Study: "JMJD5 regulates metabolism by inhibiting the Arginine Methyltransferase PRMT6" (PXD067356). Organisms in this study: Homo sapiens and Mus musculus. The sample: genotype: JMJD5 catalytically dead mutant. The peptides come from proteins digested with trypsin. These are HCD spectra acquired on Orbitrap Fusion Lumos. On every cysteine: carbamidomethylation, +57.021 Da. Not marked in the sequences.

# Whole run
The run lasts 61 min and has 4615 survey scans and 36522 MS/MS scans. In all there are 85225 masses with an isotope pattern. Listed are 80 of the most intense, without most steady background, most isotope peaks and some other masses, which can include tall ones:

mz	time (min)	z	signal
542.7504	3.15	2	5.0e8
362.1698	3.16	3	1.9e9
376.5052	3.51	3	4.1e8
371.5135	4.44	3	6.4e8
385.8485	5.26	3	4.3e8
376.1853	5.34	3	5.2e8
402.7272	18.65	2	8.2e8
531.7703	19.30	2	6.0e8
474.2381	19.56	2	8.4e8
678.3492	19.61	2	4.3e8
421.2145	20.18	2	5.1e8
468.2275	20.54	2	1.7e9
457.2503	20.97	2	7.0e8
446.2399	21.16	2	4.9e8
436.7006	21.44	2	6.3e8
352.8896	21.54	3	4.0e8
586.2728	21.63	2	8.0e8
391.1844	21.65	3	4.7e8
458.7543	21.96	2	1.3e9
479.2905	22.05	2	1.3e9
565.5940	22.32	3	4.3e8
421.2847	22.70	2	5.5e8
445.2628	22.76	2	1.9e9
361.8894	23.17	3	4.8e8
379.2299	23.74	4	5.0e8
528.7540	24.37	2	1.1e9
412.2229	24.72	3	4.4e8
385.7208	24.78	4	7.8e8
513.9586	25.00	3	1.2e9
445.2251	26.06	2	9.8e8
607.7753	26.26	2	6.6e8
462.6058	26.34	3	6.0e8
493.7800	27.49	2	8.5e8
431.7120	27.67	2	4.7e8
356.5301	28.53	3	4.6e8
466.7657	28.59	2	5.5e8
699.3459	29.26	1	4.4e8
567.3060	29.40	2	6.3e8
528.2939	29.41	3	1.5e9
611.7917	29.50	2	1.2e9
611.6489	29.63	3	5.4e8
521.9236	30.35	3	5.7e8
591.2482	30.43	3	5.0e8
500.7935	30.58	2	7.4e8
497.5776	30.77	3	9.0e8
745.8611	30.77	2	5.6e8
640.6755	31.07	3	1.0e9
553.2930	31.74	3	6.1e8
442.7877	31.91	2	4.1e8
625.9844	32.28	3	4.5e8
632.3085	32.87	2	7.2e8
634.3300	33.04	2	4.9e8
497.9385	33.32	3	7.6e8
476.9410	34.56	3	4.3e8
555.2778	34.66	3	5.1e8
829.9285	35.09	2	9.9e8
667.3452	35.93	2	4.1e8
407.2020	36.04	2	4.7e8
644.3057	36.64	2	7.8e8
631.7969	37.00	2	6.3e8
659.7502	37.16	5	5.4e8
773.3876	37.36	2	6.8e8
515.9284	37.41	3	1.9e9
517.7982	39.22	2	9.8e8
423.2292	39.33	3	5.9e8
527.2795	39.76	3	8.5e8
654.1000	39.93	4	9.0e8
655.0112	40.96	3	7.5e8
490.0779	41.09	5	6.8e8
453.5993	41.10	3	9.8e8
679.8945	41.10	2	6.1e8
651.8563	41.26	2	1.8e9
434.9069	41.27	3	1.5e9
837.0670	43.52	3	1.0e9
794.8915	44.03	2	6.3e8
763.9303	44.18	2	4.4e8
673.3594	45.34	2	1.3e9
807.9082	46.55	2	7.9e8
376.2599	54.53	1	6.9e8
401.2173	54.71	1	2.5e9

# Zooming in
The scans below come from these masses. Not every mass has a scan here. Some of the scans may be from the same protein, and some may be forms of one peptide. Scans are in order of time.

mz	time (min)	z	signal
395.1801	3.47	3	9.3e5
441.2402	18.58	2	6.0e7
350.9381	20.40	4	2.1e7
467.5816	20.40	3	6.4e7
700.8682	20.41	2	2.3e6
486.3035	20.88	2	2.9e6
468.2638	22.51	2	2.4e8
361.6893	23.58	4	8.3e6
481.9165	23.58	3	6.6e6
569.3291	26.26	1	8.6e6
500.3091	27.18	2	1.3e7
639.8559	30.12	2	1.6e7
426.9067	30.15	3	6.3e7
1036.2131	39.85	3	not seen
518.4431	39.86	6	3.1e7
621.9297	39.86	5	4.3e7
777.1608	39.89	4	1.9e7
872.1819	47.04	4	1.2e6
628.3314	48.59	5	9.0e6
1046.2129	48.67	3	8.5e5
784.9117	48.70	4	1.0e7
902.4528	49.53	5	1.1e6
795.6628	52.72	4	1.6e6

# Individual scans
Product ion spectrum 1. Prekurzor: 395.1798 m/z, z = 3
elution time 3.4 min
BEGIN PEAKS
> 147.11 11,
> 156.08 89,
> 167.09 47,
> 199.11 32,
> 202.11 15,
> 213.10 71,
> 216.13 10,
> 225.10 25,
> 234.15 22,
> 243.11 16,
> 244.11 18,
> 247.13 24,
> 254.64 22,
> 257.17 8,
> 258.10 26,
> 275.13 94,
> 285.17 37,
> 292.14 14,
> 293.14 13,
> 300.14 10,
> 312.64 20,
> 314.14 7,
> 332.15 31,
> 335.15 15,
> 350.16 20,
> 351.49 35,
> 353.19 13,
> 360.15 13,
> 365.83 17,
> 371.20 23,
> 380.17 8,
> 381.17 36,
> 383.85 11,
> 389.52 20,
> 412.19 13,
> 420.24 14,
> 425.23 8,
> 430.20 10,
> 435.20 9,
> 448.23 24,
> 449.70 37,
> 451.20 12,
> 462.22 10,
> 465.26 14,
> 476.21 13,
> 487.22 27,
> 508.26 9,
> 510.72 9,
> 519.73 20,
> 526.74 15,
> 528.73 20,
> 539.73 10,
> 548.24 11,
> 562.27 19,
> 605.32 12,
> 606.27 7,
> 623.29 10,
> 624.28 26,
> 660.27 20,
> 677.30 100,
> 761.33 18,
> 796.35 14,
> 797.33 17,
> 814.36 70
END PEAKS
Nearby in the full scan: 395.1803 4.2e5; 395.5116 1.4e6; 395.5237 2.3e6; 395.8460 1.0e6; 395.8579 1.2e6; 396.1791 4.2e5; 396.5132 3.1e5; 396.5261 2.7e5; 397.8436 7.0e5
Peak annotations: -
Top hit: unassigned
Several fragments fit a peptide of similar m/z: RQYNDHHSK (3+, m/z 395.52): y1+ 147.11, y2+ 234.15, b2+ 285.17, y3+ 371.20, b3+ 448.23, y4+ 508.26, b4+ 562.27, y5+ 623.29, b5+ 677.30, b6+ 814.36

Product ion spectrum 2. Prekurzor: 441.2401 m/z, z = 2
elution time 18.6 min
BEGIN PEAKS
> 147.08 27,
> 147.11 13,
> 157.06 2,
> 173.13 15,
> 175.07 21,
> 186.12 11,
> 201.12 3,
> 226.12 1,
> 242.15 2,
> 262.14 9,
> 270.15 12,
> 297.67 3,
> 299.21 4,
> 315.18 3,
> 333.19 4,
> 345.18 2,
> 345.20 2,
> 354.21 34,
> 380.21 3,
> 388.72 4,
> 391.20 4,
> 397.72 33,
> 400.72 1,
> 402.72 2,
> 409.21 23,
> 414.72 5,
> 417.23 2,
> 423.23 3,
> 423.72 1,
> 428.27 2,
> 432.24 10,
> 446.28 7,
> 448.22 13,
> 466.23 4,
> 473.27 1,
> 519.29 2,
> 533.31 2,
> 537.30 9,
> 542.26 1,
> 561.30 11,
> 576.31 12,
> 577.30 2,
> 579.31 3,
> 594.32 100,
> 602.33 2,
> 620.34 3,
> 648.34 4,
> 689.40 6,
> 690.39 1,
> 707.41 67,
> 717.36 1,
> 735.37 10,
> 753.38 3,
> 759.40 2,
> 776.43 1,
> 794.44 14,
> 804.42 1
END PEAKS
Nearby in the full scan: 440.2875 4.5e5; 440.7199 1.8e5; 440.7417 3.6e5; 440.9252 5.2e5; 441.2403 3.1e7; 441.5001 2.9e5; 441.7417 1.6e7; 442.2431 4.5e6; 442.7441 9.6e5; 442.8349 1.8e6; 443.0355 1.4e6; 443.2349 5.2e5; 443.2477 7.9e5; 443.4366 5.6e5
Peak annotations:
m/z 147.11: y1+ +K
m/z 262.14: y2+ +D
m/z 409.21: y3+ +F
m/z 537.30: y4+ +K
m/z 594.32: y5+ +G
m/z 297.67: y5++
m/z 707.41: y6+ +L
m/z 354.21: y6++
m/z 794.44: y7+ +S
m/z 397.72: y7++
m/z 175.07: b2+ +SS
m/z 345.18: b4+ +LG
m/z 473.27: b5+ +K
m/z 620.34: b6+ +F
m/z 735.37: b7+ +D
m/z 391.20: y3-H2O+
m/z 519.29: y4-H2O+
m/z 576.31: y5-H2O+
m/z 577.30: y5-NH3+
m/z 689.40: y6-H2O+
m/z 345.20: y6-H2O++
m/z 776.43: y7-H2O+
m/z 388.72: y7-H2O++
m/z 157.06: b2-H2O+
m/z 270.15: b3-H2O+
m/z 602.33: b6-H2O+
m/z 717.36: b7-H2O+
m/z 147.08: a2+
m/z 432.24: parent-H2O++
m/z 173.13: internal SL-CO
m/z 186.12: internal GK
m/z 201.12: internal SL
m/z 299.21: internal LGK
m/z 333.19: internal GKF
m/z 446.28: internal LGKF
m/z 448.22: internal GKFD
Top hit: SSLGKFDK, probability 99%

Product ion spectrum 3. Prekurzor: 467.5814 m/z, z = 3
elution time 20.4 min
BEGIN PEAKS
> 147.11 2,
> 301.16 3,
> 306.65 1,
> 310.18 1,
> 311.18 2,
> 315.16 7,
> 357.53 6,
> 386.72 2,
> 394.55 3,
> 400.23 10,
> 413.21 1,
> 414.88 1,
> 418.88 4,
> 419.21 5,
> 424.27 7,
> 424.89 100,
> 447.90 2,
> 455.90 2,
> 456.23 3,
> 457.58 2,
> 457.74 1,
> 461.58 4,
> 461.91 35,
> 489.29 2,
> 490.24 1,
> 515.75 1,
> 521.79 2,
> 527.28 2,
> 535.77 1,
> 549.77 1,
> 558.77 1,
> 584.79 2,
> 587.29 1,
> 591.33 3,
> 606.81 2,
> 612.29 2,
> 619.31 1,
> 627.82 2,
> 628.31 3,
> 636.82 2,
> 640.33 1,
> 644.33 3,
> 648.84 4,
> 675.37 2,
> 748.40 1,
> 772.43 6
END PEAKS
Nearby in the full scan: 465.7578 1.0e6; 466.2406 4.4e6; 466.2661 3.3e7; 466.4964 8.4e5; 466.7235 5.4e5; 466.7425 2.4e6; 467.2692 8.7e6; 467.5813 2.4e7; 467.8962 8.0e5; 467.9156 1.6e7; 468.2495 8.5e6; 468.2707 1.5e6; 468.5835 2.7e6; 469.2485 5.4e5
Peak annotations:
m/z 147.11: y1+ +K
m/z 489.29: y3+ +WR
m/z 675.37: y4+ +W
m/z 772.43: y5+ +P
m/z 386.72: y5++
m/z 521.79: y7++ +NR
m/z 400.23: y8+++ +R
m/z 315.16: b5++
m/z 549.77: b8++ +PWW
m/z 627.82: b9++ +R
m/z 591.33: y8-NH3++
m/z 648.84: y9-NH3++
m/z 612.29: b5-NH3+
m/z 306.65: b5-NH3++
m/z 619.31: b9-NH3++
m/z 461.58: parent-H2O+++
m/z 461.91: parent-NH3+++
Top hit: SDRNRPWWRK, probability 99%

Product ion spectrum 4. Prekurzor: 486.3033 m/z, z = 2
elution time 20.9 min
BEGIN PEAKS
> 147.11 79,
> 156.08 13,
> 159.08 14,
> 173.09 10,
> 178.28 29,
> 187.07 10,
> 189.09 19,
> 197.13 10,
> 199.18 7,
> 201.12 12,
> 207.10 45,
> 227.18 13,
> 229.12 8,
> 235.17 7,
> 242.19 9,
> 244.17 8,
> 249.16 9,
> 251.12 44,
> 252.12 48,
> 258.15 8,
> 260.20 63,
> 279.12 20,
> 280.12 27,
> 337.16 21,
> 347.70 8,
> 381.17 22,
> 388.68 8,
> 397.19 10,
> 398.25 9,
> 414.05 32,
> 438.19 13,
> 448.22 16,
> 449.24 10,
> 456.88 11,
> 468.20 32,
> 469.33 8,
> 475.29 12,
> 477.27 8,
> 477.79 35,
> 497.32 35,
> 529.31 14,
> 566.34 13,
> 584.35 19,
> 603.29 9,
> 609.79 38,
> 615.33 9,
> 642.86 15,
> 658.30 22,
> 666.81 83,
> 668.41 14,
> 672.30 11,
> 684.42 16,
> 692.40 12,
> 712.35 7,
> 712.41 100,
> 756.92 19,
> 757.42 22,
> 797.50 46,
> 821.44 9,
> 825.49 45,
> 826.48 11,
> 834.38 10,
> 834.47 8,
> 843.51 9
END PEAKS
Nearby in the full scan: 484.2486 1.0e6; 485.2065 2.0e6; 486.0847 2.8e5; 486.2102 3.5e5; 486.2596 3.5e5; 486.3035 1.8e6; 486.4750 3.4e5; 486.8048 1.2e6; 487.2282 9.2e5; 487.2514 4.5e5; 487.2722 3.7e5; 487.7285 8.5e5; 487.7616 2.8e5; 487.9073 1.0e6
Peak annotations:
m/z 147.11: y1+ +K
m/z 260.20: y2+ +L
m/z 475.29: y4+ +SQ
m/z 398.25: b3+ +RQL
m/z 497.32: b4+ +V
m/z 249.16: b4++
m/z 584.35: b5+ +S
m/z 712.41: b6+ +Q
m/z 825.49: b7+ +L
m/z 242.19: y2-H2O+
m/z 566.34: b5-H2O+
m/z 347.70: b6-H2O++
m/z 469.33: a4+
m/z 684.42: a6+
m/z 797.50: a7+
m/z 477.79: parent-NH3++
Top hit: RQLVSQLK, probability 90%

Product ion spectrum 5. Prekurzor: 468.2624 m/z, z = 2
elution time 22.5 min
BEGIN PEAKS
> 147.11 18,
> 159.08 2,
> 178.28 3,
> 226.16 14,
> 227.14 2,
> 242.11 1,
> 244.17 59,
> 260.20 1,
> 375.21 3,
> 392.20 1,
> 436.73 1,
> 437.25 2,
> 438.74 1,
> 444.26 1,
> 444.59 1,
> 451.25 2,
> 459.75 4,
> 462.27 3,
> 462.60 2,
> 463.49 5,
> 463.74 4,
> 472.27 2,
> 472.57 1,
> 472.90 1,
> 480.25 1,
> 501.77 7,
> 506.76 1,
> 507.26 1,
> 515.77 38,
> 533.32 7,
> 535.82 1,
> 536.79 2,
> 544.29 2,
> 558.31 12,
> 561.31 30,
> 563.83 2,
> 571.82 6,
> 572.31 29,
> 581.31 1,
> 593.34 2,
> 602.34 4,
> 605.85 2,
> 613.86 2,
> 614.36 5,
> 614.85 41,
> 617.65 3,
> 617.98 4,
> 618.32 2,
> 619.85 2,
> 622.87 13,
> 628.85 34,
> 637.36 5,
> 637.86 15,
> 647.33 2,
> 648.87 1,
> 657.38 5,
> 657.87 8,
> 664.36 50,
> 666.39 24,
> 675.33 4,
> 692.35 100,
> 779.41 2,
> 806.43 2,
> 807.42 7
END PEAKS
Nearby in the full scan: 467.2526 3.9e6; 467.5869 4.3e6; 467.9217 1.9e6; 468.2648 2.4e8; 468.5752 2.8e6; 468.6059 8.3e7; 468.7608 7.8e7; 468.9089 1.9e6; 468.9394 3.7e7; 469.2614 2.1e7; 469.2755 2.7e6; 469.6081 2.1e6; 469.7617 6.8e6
Peak annotations:
m/z 147.11: y1+ +K
m/z 244.17: y2+ +P
m/z 375.21: y3+ +M
m/z 779.41: y7+
m/z 561.31: b5+
m/z 692.35: b6+ +M
m/z 226.16: y2-H2O+
m/z 227.14: y2-NH3+
m/z 472.27: b4-H2O+
m/z 544.29: b5-NH3+
m/z 675.33: b6-NH3+
m/z 533.32: a5+
m/z 664.36: a6+
m/z 459.75: parent-NH3++
Top hit: RFVSAMPK, probability 98%

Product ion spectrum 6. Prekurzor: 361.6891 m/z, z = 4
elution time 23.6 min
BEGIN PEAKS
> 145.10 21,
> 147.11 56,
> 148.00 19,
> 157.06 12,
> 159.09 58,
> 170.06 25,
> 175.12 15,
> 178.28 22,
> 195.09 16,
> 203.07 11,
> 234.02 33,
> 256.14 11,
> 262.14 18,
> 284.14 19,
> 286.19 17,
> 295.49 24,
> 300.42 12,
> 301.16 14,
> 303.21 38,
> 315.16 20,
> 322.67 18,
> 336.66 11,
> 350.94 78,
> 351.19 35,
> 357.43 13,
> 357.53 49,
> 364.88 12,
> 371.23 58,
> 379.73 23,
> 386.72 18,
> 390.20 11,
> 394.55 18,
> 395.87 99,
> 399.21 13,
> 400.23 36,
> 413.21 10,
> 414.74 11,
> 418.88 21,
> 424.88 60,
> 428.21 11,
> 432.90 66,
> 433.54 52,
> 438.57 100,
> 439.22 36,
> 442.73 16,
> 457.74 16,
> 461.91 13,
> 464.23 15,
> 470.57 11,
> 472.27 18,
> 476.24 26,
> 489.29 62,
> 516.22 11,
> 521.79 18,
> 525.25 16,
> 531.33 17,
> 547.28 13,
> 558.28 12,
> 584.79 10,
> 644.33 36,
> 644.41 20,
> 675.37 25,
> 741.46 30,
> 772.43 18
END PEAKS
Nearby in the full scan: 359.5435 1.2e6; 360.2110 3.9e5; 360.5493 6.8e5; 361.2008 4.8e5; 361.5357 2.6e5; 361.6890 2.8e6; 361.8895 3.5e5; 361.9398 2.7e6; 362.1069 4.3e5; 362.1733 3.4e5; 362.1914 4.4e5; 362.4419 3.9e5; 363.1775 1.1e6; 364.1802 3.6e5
Relative to scan 3, the neutral mass is about 43.00 Da heavier. Shared peaks include scan 3's y1+, y3+, y4+, y5+, y5++, y7++ and y8+++. Moved by the same mass, divided by the ion's charge: scan 3's b5++ to 336.66.
Peak annotations:
m/z 147.11: y1+ +K
m/z 303.21: y2+ +R
m/z 489.29: y3+ +W
m/z 675.37: y4+ +W
m/z 772.43: y5+ +P
m/z 386.72: y5++
m/z 521.79: y7++ +NR
m/z 400.23: y8+++ +R
m/z 300.42: y8++++
m/z 438.57: y9+++ +D
m/z 516.22: b4+
m/z 336.66: b5++ +R
m/z 286.19: y2-NH3+
m/z 472.27: y3-NH3+
m/z 357.43: parent-NH3++++
m/z 159.09: immonium W
Top hit: (+43.01)-SDRNRPWWRK, probability 85%

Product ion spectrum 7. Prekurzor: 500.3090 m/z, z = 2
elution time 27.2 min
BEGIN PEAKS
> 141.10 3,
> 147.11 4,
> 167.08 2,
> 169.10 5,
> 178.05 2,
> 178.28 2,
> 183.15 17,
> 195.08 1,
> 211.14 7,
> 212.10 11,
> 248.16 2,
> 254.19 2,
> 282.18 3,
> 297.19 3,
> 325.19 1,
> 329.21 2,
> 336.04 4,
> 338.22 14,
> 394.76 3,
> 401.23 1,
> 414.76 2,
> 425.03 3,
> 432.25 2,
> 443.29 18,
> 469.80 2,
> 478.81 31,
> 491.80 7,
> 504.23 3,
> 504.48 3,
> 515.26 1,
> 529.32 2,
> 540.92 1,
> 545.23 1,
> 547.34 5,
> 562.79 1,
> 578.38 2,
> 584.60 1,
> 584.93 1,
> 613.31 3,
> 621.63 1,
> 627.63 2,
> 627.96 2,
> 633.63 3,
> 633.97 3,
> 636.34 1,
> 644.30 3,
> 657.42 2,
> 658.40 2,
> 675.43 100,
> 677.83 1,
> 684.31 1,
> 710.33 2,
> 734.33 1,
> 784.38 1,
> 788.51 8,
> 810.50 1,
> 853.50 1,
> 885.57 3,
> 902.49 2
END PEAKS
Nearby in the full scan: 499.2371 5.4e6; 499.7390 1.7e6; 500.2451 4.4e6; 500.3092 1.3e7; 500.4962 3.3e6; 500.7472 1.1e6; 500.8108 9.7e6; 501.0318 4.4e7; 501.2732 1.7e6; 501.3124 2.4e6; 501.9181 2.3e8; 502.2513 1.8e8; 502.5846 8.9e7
Peak annotations:
m/z 147.11: y1+ +K
m/z 578.38: y4+ +FRK
m/z 675.43: y5+ +P
m/z 338.22: y5++
m/z 788.51: y6+ +I
m/z 394.76: y6++
m/z 885.57: y7+ +P
m/z 443.29: y7++
m/z 212.10: b2+ +(+43.01)-AP
m/z 325.19: b3+ +I
m/z 853.50: b7+
m/z 658.40: y5-NH3+
m/z 297.19: a3+
m/z 491.80: parent-NH3++
m/z 183.15: internal PI-CO
m/z 211.14: internal PI
m/z 401.23: internal PFR
m/z 529.32: internal PFRK
Top hit: (+43.01)-APIPFRKK, probability 85%

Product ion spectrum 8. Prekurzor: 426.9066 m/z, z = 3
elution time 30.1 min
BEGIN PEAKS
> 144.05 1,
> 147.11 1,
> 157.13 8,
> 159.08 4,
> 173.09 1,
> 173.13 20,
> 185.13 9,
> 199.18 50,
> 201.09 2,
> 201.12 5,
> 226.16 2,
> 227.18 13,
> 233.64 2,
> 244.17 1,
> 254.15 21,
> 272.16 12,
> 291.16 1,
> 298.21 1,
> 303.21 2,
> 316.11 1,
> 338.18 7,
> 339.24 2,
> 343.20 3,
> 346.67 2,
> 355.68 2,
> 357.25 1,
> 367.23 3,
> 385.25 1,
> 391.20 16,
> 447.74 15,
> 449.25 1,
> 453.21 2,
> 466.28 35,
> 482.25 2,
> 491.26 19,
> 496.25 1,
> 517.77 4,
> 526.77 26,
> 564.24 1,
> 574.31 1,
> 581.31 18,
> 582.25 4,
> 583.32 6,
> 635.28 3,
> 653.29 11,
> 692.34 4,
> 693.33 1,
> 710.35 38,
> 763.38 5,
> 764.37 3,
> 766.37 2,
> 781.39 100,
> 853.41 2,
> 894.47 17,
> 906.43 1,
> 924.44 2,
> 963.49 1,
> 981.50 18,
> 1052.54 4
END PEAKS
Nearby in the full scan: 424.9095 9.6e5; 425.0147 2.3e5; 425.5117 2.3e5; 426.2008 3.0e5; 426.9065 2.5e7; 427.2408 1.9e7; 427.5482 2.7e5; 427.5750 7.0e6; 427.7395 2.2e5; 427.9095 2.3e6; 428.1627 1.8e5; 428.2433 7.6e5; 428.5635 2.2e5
Peak annotations:
m/z 147.11: y1+ +K
m/z 303.21: y2+ +R
m/z 466.28: y3+ +Y
m/z 233.64: y3++
m/z 581.31: y4+ +D
m/z 291.16: y4++
m/z 710.35: y5+ +E
m/z 355.68: y5++
m/z 781.39: y6+ +A
m/z 391.20: y6++
m/z 894.47: y7+ +I
m/z 447.74: y7++
m/z 981.50: y8+ +S
m/z 491.26: y8++
m/z 1052.54: y9+ +A
m/z 526.77: y9++
m/z 583.32: y10++ +L
m/z 227.18: b2+ +LL
m/z 298.21: b3+ +A
m/z 385.25: b4+ +S
m/z 449.25: y3-NH3+
m/z 692.34: y5-H2O+
m/z 346.67: y5-H2O++
m/z 763.38: y6-H2O+
m/z 764.37: y6-NH3+
m/z 963.49: y8-H2O+
m/z 482.25: y8-H2O++
m/z 517.77: y9-H2O++
m/z 574.31: y10-H2O++
m/z 367.23: b4-H2O+
m/z 199.18: a2+
m/z 357.25: a4+
m/z 157.13: internal LA-CO
m/z 159.08: internal AS
m/z 173.09: internal AE-CO
m/z 173.13: internal SI-CO
m/z 185.13: internal LA
m/z 201.09: internal AE
m/z 201.12: internal SI
m/z 254.15: internal LAS-H2O
m/z 272.16: internal LAS
m/z 316.11: internal AED
m/z 343.20: internal ASIA
m/z 564.24: internal EDYR
Top hit: LLASIAEDYRK, probability 99%

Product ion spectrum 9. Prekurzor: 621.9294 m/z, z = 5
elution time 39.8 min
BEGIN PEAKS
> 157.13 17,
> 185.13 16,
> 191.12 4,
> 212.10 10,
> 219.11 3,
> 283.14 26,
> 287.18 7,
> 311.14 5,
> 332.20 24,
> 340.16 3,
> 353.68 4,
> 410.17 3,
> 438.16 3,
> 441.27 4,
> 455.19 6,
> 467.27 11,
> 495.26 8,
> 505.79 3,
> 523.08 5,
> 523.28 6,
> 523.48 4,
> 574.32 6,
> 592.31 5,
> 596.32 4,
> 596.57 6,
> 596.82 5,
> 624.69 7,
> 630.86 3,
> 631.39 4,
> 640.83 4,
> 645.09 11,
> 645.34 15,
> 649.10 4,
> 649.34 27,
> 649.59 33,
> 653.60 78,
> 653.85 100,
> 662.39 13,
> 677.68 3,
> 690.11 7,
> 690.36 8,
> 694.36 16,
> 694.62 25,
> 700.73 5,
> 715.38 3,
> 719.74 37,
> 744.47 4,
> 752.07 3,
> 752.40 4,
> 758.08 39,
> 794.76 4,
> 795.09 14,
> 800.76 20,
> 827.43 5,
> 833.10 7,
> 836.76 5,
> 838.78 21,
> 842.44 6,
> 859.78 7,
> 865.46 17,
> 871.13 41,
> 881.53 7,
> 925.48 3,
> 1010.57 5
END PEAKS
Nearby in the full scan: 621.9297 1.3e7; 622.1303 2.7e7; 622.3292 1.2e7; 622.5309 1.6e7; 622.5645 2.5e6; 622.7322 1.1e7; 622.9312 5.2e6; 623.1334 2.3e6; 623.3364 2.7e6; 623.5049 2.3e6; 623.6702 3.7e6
Peak annotations:
m/z 631.39: y5+
m/z 744.47: y6+ +I
m/z 881.53: y7+ +H
m/z 441.27: y7++
m/z 1010.57: y8+ +E
m/z 505.79: y8++
m/z 574.32: y9++ +H
m/z 630.86: y10++ +L
m/z 624.69: y15+++
m/z 662.39: y16+++ +I
m/z 700.73: y17+++ +D
m/z 719.74: y18+++ +G
m/z 758.08: y19+++ +D
m/z 800.76: y20+++ +Q
m/z 838.78: y21+++ +N
m/z 871.13: y22+++ +P
m/z 925.48: y23+++ +Y
m/z 185.13: b2+ +LA
m/z 332.20: b3+ +F
m/z 495.26: b4+ +Y
m/z 592.31: b5+ +P
m/z 157.13: a2+
m/z 467.27: a4+
m/z 340.16: internal PNQ
m/z 455.19: internal PNQD
Top hit: LAFYPNQDGDILRDQVLHEHIQRLSK, probability 99%

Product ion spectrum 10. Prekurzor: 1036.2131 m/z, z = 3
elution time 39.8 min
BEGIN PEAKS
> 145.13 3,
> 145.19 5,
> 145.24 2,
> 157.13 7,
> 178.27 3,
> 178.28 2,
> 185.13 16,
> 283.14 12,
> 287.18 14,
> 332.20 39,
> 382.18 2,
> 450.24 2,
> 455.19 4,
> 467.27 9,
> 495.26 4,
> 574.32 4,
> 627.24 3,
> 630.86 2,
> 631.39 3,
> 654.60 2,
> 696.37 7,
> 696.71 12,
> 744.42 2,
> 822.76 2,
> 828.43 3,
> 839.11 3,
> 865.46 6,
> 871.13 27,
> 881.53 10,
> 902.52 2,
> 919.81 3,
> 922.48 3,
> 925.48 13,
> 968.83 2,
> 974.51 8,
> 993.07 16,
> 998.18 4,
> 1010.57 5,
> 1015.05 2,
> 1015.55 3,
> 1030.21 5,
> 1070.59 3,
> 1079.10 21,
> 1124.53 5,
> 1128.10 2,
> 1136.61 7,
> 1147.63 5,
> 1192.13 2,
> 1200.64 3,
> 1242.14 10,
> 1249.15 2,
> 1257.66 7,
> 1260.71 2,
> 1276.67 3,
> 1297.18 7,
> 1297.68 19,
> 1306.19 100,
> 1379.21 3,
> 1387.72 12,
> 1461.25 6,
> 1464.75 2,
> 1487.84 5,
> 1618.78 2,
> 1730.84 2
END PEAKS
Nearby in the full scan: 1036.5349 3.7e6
Peak annotations:
m/z 631.39: y5+
m/z 881.53: y7+ +HI
m/z 1010.57: y8+ +E
m/z 1147.63: y9+ +H
m/z 574.32: y9++
m/z 1260.71: y10+ +L
m/z 630.86: y10++
m/z 1487.84: y12+ +QV
m/z 744.42: y12++
m/z 993.07: y16++
m/z 1079.10: y18++ +GD
m/z 1136.61: y19++ +D
m/z 1200.64: y20++ +Q
m/z 1257.66: y21++ +N
m/z 1306.19: y22++ +P
m/z 1387.72: y23++ +Y
m/z 925.48: y23+++
m/z 1461.25: y24++ +F
m/z 974.51: y24+++
m/z 998.18: y25+++ +A
m/z 185.13: b2+ +LA
m/z 332.20: b3+ +F
m/z 495.26: b4+ +Y
m/z 1618.78: b14+
m/z 1070.59: y18-NH3++
m/z 1128.10: y19-NH3++
m/z 1192.13: y20-NH3++
m/z 1249.15: y21-NH3++
m/z 1297.18: y22-H2O++
m/z 1297.68: y22-NH3++
m/z 1379.21: y23-NH3++
m/z 157.13: a2+
m/z 467.27: a4+
m/z 1030.21: parent-NH3+++
m/z 382.18: internal AFY
m/z 455.19: internal PNQD
m/z 627.24: internal PNQDGD
Top hit: LAFYPNQDGDILRDQVLHEHIQRLSK with an M+1 precursor, probability 99%

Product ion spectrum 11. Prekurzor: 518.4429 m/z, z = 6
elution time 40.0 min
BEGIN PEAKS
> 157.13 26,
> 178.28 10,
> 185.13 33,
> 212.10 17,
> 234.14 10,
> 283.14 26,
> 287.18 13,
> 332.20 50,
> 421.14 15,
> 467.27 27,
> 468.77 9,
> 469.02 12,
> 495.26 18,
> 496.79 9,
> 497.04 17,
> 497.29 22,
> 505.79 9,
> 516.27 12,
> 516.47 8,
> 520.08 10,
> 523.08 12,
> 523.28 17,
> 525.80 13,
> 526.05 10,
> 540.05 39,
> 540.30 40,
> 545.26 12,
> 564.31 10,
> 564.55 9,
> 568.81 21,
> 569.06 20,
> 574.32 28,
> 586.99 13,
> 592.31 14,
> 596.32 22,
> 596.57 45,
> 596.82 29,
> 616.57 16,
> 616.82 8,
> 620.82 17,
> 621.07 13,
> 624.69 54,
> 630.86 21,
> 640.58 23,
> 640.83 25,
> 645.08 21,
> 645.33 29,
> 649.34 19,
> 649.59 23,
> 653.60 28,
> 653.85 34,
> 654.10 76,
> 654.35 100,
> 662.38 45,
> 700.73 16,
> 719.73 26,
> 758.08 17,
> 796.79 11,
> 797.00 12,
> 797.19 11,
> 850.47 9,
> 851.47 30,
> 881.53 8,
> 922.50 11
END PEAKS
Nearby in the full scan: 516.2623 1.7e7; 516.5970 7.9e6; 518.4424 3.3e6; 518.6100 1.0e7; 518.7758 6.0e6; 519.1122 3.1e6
The same neutral mass as scan 9, at another charge and at about the same time. Recurring here: scan 9's y8++, y9++, y10++, y15+++, y16+++, y17+++, y18+++ and y19+++.
Peak annotations:
m/z 881.53: y7+
m/z 505.79: y8++ +E
m/z 574.32: y9++ +H
m/z 630.86: y10++ +L
m/z 586.99: y14+++
m/z 624.69: y15+++ +L
m/z 662.38: y16+++ +I
m/z 700.73: y17+++ +D
m/z 719.73: y18+++ +G
m/z 758.08: y19+++ +D
m/z 185.13: b2+ +LA
m/z 332.20: b3+ +F
m/z 495.26: b4+ +Y
m/z 592.31: b5+ +P
m/z 496.79: y8-H2O++
m/z 157.13: a2+
m/z 467.27: a4+
Top hit: LAFYPNQDGDILRDQVLHEHIQRLSK, probability 99%

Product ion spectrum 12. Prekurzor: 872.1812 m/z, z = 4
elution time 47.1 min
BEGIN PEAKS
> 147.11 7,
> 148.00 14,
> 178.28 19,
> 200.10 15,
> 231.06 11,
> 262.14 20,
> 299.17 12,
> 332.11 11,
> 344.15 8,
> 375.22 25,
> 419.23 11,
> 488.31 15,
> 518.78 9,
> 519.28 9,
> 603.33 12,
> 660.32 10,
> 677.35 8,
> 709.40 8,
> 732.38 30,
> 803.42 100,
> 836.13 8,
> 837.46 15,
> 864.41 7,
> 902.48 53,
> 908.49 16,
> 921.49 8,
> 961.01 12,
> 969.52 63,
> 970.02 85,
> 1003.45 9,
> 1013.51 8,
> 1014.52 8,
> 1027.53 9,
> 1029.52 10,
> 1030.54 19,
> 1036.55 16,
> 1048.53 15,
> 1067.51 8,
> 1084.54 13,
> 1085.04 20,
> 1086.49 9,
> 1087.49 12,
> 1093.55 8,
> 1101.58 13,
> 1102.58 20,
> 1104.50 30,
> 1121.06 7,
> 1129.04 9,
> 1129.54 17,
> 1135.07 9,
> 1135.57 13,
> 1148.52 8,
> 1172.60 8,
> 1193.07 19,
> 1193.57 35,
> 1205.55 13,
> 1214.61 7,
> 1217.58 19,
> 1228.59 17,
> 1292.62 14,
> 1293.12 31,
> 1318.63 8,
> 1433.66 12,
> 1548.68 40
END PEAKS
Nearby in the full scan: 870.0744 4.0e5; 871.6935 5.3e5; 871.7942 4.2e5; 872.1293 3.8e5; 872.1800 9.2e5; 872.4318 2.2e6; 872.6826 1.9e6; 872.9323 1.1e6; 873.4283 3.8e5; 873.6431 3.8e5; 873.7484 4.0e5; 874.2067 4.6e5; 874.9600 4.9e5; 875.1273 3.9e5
Peak annotations:
m/z 147.11: y1+ +K
m/z 262.14: y2+ +D
m/z 375.22: y3+ +L
m/z 488.31: y4+ +I
m/z 603.33: y5+ +D
m/z 732.38: y6+ +E
m/z 803.42: y7+ +A
m/z 902.48: y8+ +V
m/z 1030.54: y9+ +Q
m/z 1101.58: y10+ +A
m/z 969.52: y18++
m/z 1084.54: y20++ +DD
m/z 1135.07: y21++ +T
m/z 231.06: b2+ +DD
m/z 344.15: b3+ +L
m/z 1003.45: b9+
m/z 1104.50: b10+ +T
m/z 1217.58: b11+ +L
m/z 1318.63: b12+ +T
m/z 1433.66: b13+ +D
m/z 1548.68: b14+ +D
m/z 1129.04: b21++
m/z 1193.07: b22++ +Q
m/z 1228.59: b23++ +A
m/z 1292.62: b24++ +Q
m/z 1013.51: y9-NH3+
m/z 961.01: y18-NH3++
m/z 1086.49: b10-H2O+
m/z 200.10: internal AQ
m/z 299.17: internal AQV
m/z 332.11: internal TDD
m/z 970.02: y18++ iso1
m/z 1014.52: y9-NH3+ iso1
m/z 1085.04: y20++ iso1
m/z 1087.49: b10-H2O+ iso1
m/z 1129.54: b21++ iso1
m/z 1135.57: y21++ iso1
m/z 1193.57: b22++ iso1
m/z 1293.12: b24++ iso1
Top hit: DDLGPDRFSTLTDDPSPRLSAQAQVAEDILDK, probability 99%

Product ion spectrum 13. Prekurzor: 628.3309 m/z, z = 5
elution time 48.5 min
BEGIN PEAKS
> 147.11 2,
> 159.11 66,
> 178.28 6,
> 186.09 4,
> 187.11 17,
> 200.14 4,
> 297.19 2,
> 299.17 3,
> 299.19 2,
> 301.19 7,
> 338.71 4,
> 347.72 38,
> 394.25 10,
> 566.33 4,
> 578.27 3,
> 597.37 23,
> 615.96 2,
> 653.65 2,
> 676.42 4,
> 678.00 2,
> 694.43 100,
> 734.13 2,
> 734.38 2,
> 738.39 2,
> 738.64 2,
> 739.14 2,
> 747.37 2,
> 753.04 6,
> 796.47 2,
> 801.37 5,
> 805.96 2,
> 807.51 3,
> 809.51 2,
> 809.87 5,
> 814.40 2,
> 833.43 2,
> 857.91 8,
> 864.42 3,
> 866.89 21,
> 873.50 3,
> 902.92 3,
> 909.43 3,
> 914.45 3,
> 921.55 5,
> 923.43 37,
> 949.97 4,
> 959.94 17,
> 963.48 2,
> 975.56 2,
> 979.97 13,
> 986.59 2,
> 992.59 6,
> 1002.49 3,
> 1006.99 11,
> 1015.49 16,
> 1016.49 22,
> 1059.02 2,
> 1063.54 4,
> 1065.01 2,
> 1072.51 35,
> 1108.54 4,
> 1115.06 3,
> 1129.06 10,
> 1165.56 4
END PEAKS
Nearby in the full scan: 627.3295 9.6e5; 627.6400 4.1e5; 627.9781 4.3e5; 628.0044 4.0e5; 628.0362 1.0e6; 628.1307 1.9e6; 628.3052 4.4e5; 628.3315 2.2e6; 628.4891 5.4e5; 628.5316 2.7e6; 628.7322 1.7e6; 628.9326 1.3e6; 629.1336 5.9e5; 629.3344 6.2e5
Peak annotations:
m/z 147.11: y1+ +K
m/z 301.19: y3+ +PG
m/z 597.37: y6+ +PAK
m/z 299.19: y6++
m/z 694.43: y7+ +P
m/z 347.72: y7++
m/z 807.51: y8+ +L
m/z 921.55: y9+ +N
m/z 992.59: y10+ +A
m/z 187.11: b2+ +SV
m/z 902.92: b16++
m/z 959.94: b17++ +N
m/z 1016.49: b18++ +L
m/z 678.00: b18+++
m/z 1108.54: b20++ +LA
m/z 1165.56: b21++ +N
m/z 975.56: y10-NH3+
m/z 159.11: a2+
m/z 186.09: internal AN
m/z 200.14: internal AK
m/z 297.19: internal PAK
m/z 299.17: internal LAN
m/z 394.25: internal PPAK
Top hit: SVMSGDQLREDRMALDNLLANLPPAKPGK with an M+1 precursor, probability 90%

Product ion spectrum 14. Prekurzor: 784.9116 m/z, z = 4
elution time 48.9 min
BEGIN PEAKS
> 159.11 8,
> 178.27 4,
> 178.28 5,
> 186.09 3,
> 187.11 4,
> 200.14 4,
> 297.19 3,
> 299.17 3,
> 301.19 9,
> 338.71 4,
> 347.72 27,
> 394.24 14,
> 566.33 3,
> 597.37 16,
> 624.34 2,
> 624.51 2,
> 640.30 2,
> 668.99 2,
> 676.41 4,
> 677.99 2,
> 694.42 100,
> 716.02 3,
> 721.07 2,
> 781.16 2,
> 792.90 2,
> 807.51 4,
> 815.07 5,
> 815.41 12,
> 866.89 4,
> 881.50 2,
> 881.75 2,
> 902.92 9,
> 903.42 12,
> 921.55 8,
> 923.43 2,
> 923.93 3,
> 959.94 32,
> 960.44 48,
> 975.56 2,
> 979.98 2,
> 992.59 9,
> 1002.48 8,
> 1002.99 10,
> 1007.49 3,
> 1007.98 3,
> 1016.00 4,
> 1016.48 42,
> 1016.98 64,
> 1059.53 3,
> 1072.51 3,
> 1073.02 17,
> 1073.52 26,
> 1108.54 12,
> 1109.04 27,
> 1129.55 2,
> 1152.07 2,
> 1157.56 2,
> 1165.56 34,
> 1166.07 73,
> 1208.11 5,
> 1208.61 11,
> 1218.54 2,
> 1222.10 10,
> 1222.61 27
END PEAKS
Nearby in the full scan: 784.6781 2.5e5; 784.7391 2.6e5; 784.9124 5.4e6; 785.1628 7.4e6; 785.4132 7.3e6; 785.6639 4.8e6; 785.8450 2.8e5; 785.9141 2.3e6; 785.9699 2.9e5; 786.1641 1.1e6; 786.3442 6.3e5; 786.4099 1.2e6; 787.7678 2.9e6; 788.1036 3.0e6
Peak annotations:
m/z 301.19: y3+ +PGK
m/z 597.37: y6+ +PAK
m/z 694.42: y7+ +P
m/z 347.72: y7++
m/z 807.51: y8+ +L
m/z 921.55: y9+ +N
m/z 992.59: y10+ +A
m/z 187.11: b2+ +SV
m/z 1218.54: b11+
m/z 902.92: b16++
m/z 959.94: b17++ +N
m/z 640.30: b17+++
m/z 1016.48: b18++ +L
m/z 677.99: b18+++
m/z 1073.02: b19++ +L
m/z 1108.54: b20++ +A
m/z 1165.56: b21++ +N
m/z 1222.10: b22++ +L
m/z 815.07: b22+++
m/z 975.56: y10-NH3+
m/z 159.11: a2+
m/z 186.09: internal AN
m/z 200.14: internal AK
m/z 297.19: internal PAK
m/z 299.17: internal LAN
m/z 394.24: internal PPAK
m/z 815.41: b22+++ iso1
m/z 903.42: b16++ iso1
m/z 960.44: b17++ iso1
m/z 1016.98: b18++ iso1
m/z 1073.52: b19++ iso1
m/z 1109.04: b20++ iso1
m/z 1166.07: b21++ iso1
m/z 1222.61: b22++ iso1
Top hit: SVMSGDQLREDRMALDNLLANLPPAKPGK, probability 90%

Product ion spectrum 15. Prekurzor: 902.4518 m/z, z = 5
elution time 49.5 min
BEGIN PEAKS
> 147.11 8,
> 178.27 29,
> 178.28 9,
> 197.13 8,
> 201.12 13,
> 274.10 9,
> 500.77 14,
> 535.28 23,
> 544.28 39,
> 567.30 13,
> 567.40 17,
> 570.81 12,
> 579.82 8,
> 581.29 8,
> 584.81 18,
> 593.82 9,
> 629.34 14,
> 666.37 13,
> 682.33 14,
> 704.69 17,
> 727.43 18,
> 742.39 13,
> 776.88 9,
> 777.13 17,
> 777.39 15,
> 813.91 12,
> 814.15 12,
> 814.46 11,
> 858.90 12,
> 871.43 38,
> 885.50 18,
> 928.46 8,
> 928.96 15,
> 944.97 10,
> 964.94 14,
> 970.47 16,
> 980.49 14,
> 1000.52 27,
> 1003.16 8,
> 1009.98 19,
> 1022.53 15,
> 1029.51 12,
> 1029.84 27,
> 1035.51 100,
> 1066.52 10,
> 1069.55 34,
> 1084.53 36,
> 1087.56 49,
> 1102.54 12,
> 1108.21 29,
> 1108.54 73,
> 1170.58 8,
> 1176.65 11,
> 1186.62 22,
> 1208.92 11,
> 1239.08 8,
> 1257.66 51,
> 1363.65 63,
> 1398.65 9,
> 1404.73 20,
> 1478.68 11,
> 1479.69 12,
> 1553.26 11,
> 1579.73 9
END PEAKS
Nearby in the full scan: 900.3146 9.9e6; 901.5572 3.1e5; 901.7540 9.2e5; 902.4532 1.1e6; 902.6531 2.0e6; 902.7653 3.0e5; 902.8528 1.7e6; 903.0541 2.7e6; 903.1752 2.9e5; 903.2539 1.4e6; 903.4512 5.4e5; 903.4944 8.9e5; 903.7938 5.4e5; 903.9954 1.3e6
Peak annotations:
m/z 147.11: y1+ +K
m/z 567.30: y4+ +CFL
m/z 666.37: y5+ +V
m/z 1022.53: y8+ +NEI
m/z 1363.65: y11+ +PED
m/z 682.33: y11++
m/z 1478.68: y12+ +D
m/z 1579.73: y13+ +T
m/z 858.90: y14++ +H
m/z 964.94: y16++ +PD
m/z 1003.16: y26+++
m/z 1035.51: y27+++ +P
m/z 1084.53: y28+++ +F
m/z 1108.21: y29+++ +A
m/z 567.40: b5+
m/z 727.43: b6+ +C
m/z 814.46: b7+ +S
m/z 885.50: b8+ +A
m/z 1000.52: b9+ +D
m/z 500.77: b9++
m/z 1087.56: b10+ +S
m/z 544.28: b10++
m/z 1186.62: b11+ +V
m/z 593.82: b11++
m/z 1257.66: b12+ +A
m/z 629.34: b12++
m/z 1404.73: b13+ +F
m/z 1069.55: b10-H2O+
m/z 535.28: b10-H2O++
m/z 584.81: b11-H2O++
m/z 742.39: b14-H2O++
m/z 197.13: internal PV
m/z 274.10: internal SAD
m/z 1108.54: y29+++ iso1
m/z 1479.69: y12+ iso1
Top hit: LRLALCSADSVAFPVLTHSTRNGLPDHTDPEDNEIVCFLK, probability 90%

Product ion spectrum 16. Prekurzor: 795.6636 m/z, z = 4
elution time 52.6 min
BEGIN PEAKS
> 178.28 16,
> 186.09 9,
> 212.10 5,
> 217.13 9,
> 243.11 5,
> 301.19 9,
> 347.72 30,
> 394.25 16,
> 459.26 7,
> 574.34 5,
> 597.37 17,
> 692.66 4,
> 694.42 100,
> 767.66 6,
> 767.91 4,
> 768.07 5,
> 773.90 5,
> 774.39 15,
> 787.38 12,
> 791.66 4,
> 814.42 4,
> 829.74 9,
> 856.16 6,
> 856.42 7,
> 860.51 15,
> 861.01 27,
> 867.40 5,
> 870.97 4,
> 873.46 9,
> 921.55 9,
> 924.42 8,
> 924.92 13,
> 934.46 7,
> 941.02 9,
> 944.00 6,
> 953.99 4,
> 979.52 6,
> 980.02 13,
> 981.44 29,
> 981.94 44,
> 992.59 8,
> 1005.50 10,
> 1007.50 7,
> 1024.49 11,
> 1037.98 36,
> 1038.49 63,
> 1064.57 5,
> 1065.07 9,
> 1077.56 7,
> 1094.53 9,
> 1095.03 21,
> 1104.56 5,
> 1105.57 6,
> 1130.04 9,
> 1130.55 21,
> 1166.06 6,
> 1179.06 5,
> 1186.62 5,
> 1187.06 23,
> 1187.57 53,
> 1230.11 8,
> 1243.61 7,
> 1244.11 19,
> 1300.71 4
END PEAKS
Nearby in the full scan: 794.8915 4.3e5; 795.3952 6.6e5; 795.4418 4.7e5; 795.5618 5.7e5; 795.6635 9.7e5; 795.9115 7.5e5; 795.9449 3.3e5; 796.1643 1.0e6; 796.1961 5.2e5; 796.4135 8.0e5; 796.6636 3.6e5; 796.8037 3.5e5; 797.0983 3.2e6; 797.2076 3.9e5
Peak annotations:
m/z 301.19: y3+ +PGK
m/z 597.37: y6+ +PAK
m/z 694.42: y7+ +P
m/z 347.72: y7++
m/z 921.55: y9+ +NL
m/z 992.59: y10+ +A
m/z 924.42: b16++
m/z 981.44: b17++ +N
m/z 1037.98: b18++ +L
m/z 1094.53: b19++ +L
m/z 1130.04: b20++ +A
m/z 1187.06: b21++ +N
m/z 1243.61: b22++ +L
m/z 212.10: b2-H2O+
m/z 394.25: internal PPAK
m/z 924.92: b16++ iso1
m/z 981.94: b17++ iso1
m/z 1038.49: b18++ iso1
m/z 1095.03: b19++ iso1
m/z 1130.55: b20++ iso1
m/z 1187.57: b21++ iso1
m/z 1244.11: b22++ iso1
Top hit: (+43.01)-SVMSGDQLREDRMALDNLLANLPPAKPGK, probability 30%

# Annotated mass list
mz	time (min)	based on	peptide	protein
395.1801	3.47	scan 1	unassigned	-
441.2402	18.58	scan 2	SSLGKFDK	GAPVD1
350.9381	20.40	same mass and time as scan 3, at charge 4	SDRNRPWWRK	GAPVD1
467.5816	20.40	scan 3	SDRNRPWWRK	GAPVD1
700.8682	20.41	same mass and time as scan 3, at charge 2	SDRNRPWWRK	GAPVD1
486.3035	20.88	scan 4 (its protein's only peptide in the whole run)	RQLVSQLK	KANK1 (rests on one peptide)
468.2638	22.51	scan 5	RFVSAMPK	GAPVD1
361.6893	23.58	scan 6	(+43.01)-SDRNRPWWRK	GAPVD1
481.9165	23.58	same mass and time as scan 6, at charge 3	(+43.01)-SDRNRPWWRK	GAPVD1
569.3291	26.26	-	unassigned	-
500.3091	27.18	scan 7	(+43.01)-APIPFRKK	GAPVD1
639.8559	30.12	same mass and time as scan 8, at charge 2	LLASIAEDYRK	GAPVD1
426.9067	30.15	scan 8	LLASIAEDYRK	GAPVD1
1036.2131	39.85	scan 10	LAFYPNQDGDILRDQVLHEHIQRLSK with an M+1 precursor	GAPVD1
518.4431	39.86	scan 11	LAFYPNQDGDILRDQVLHEHIQRLSK	GAPVD1
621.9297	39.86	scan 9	LAFYPNQDGDILRDQVLHEHIQRLSK	GAPVD1
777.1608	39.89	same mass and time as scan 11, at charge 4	LAFYPNQDGDILRDQVLHEHIQRLSK	GAPVD1
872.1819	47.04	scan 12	DDLGPDRFSTLTDDPSPRLSAQAQVAEDILDK	GAPVD1
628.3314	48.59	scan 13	SVMSGDQLREDRMALDNLLANLPPAKPGK with an M+1 precursor	GAPVD1
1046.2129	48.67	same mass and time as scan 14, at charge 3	SVMSGDQLREDRMALDNLLANLPPAKPGK	GAPVD1
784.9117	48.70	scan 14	SVMSGDQLREDRMALDNLLANLPPAKPGK	GAPVD1
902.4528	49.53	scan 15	LRLALCSADSVAFPVLTHSTRNGLPDHTDPEDNEIVCFLK	GAPVD1
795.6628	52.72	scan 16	(+43.01)-SVMSGDQLREDRMALDNLLANLPPAKPGK (only a guess)	GAPVD1, if the peptide is right

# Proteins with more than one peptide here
- Scans 2, 3, 5, 6, 7, 8, 9, 10, 11, 12, 13, 14 and 15: 9 peptides of GTPase-activating protein and VPS9 domain-containing protein 1 (GAPVD1, Q14C86). These scans cover residues 365-372, 423-451, 971-996, 1004-1035, 1124-1163, 1199-1209 and 1328-1353 of its 1478 residues. Scan 16 may belong here too.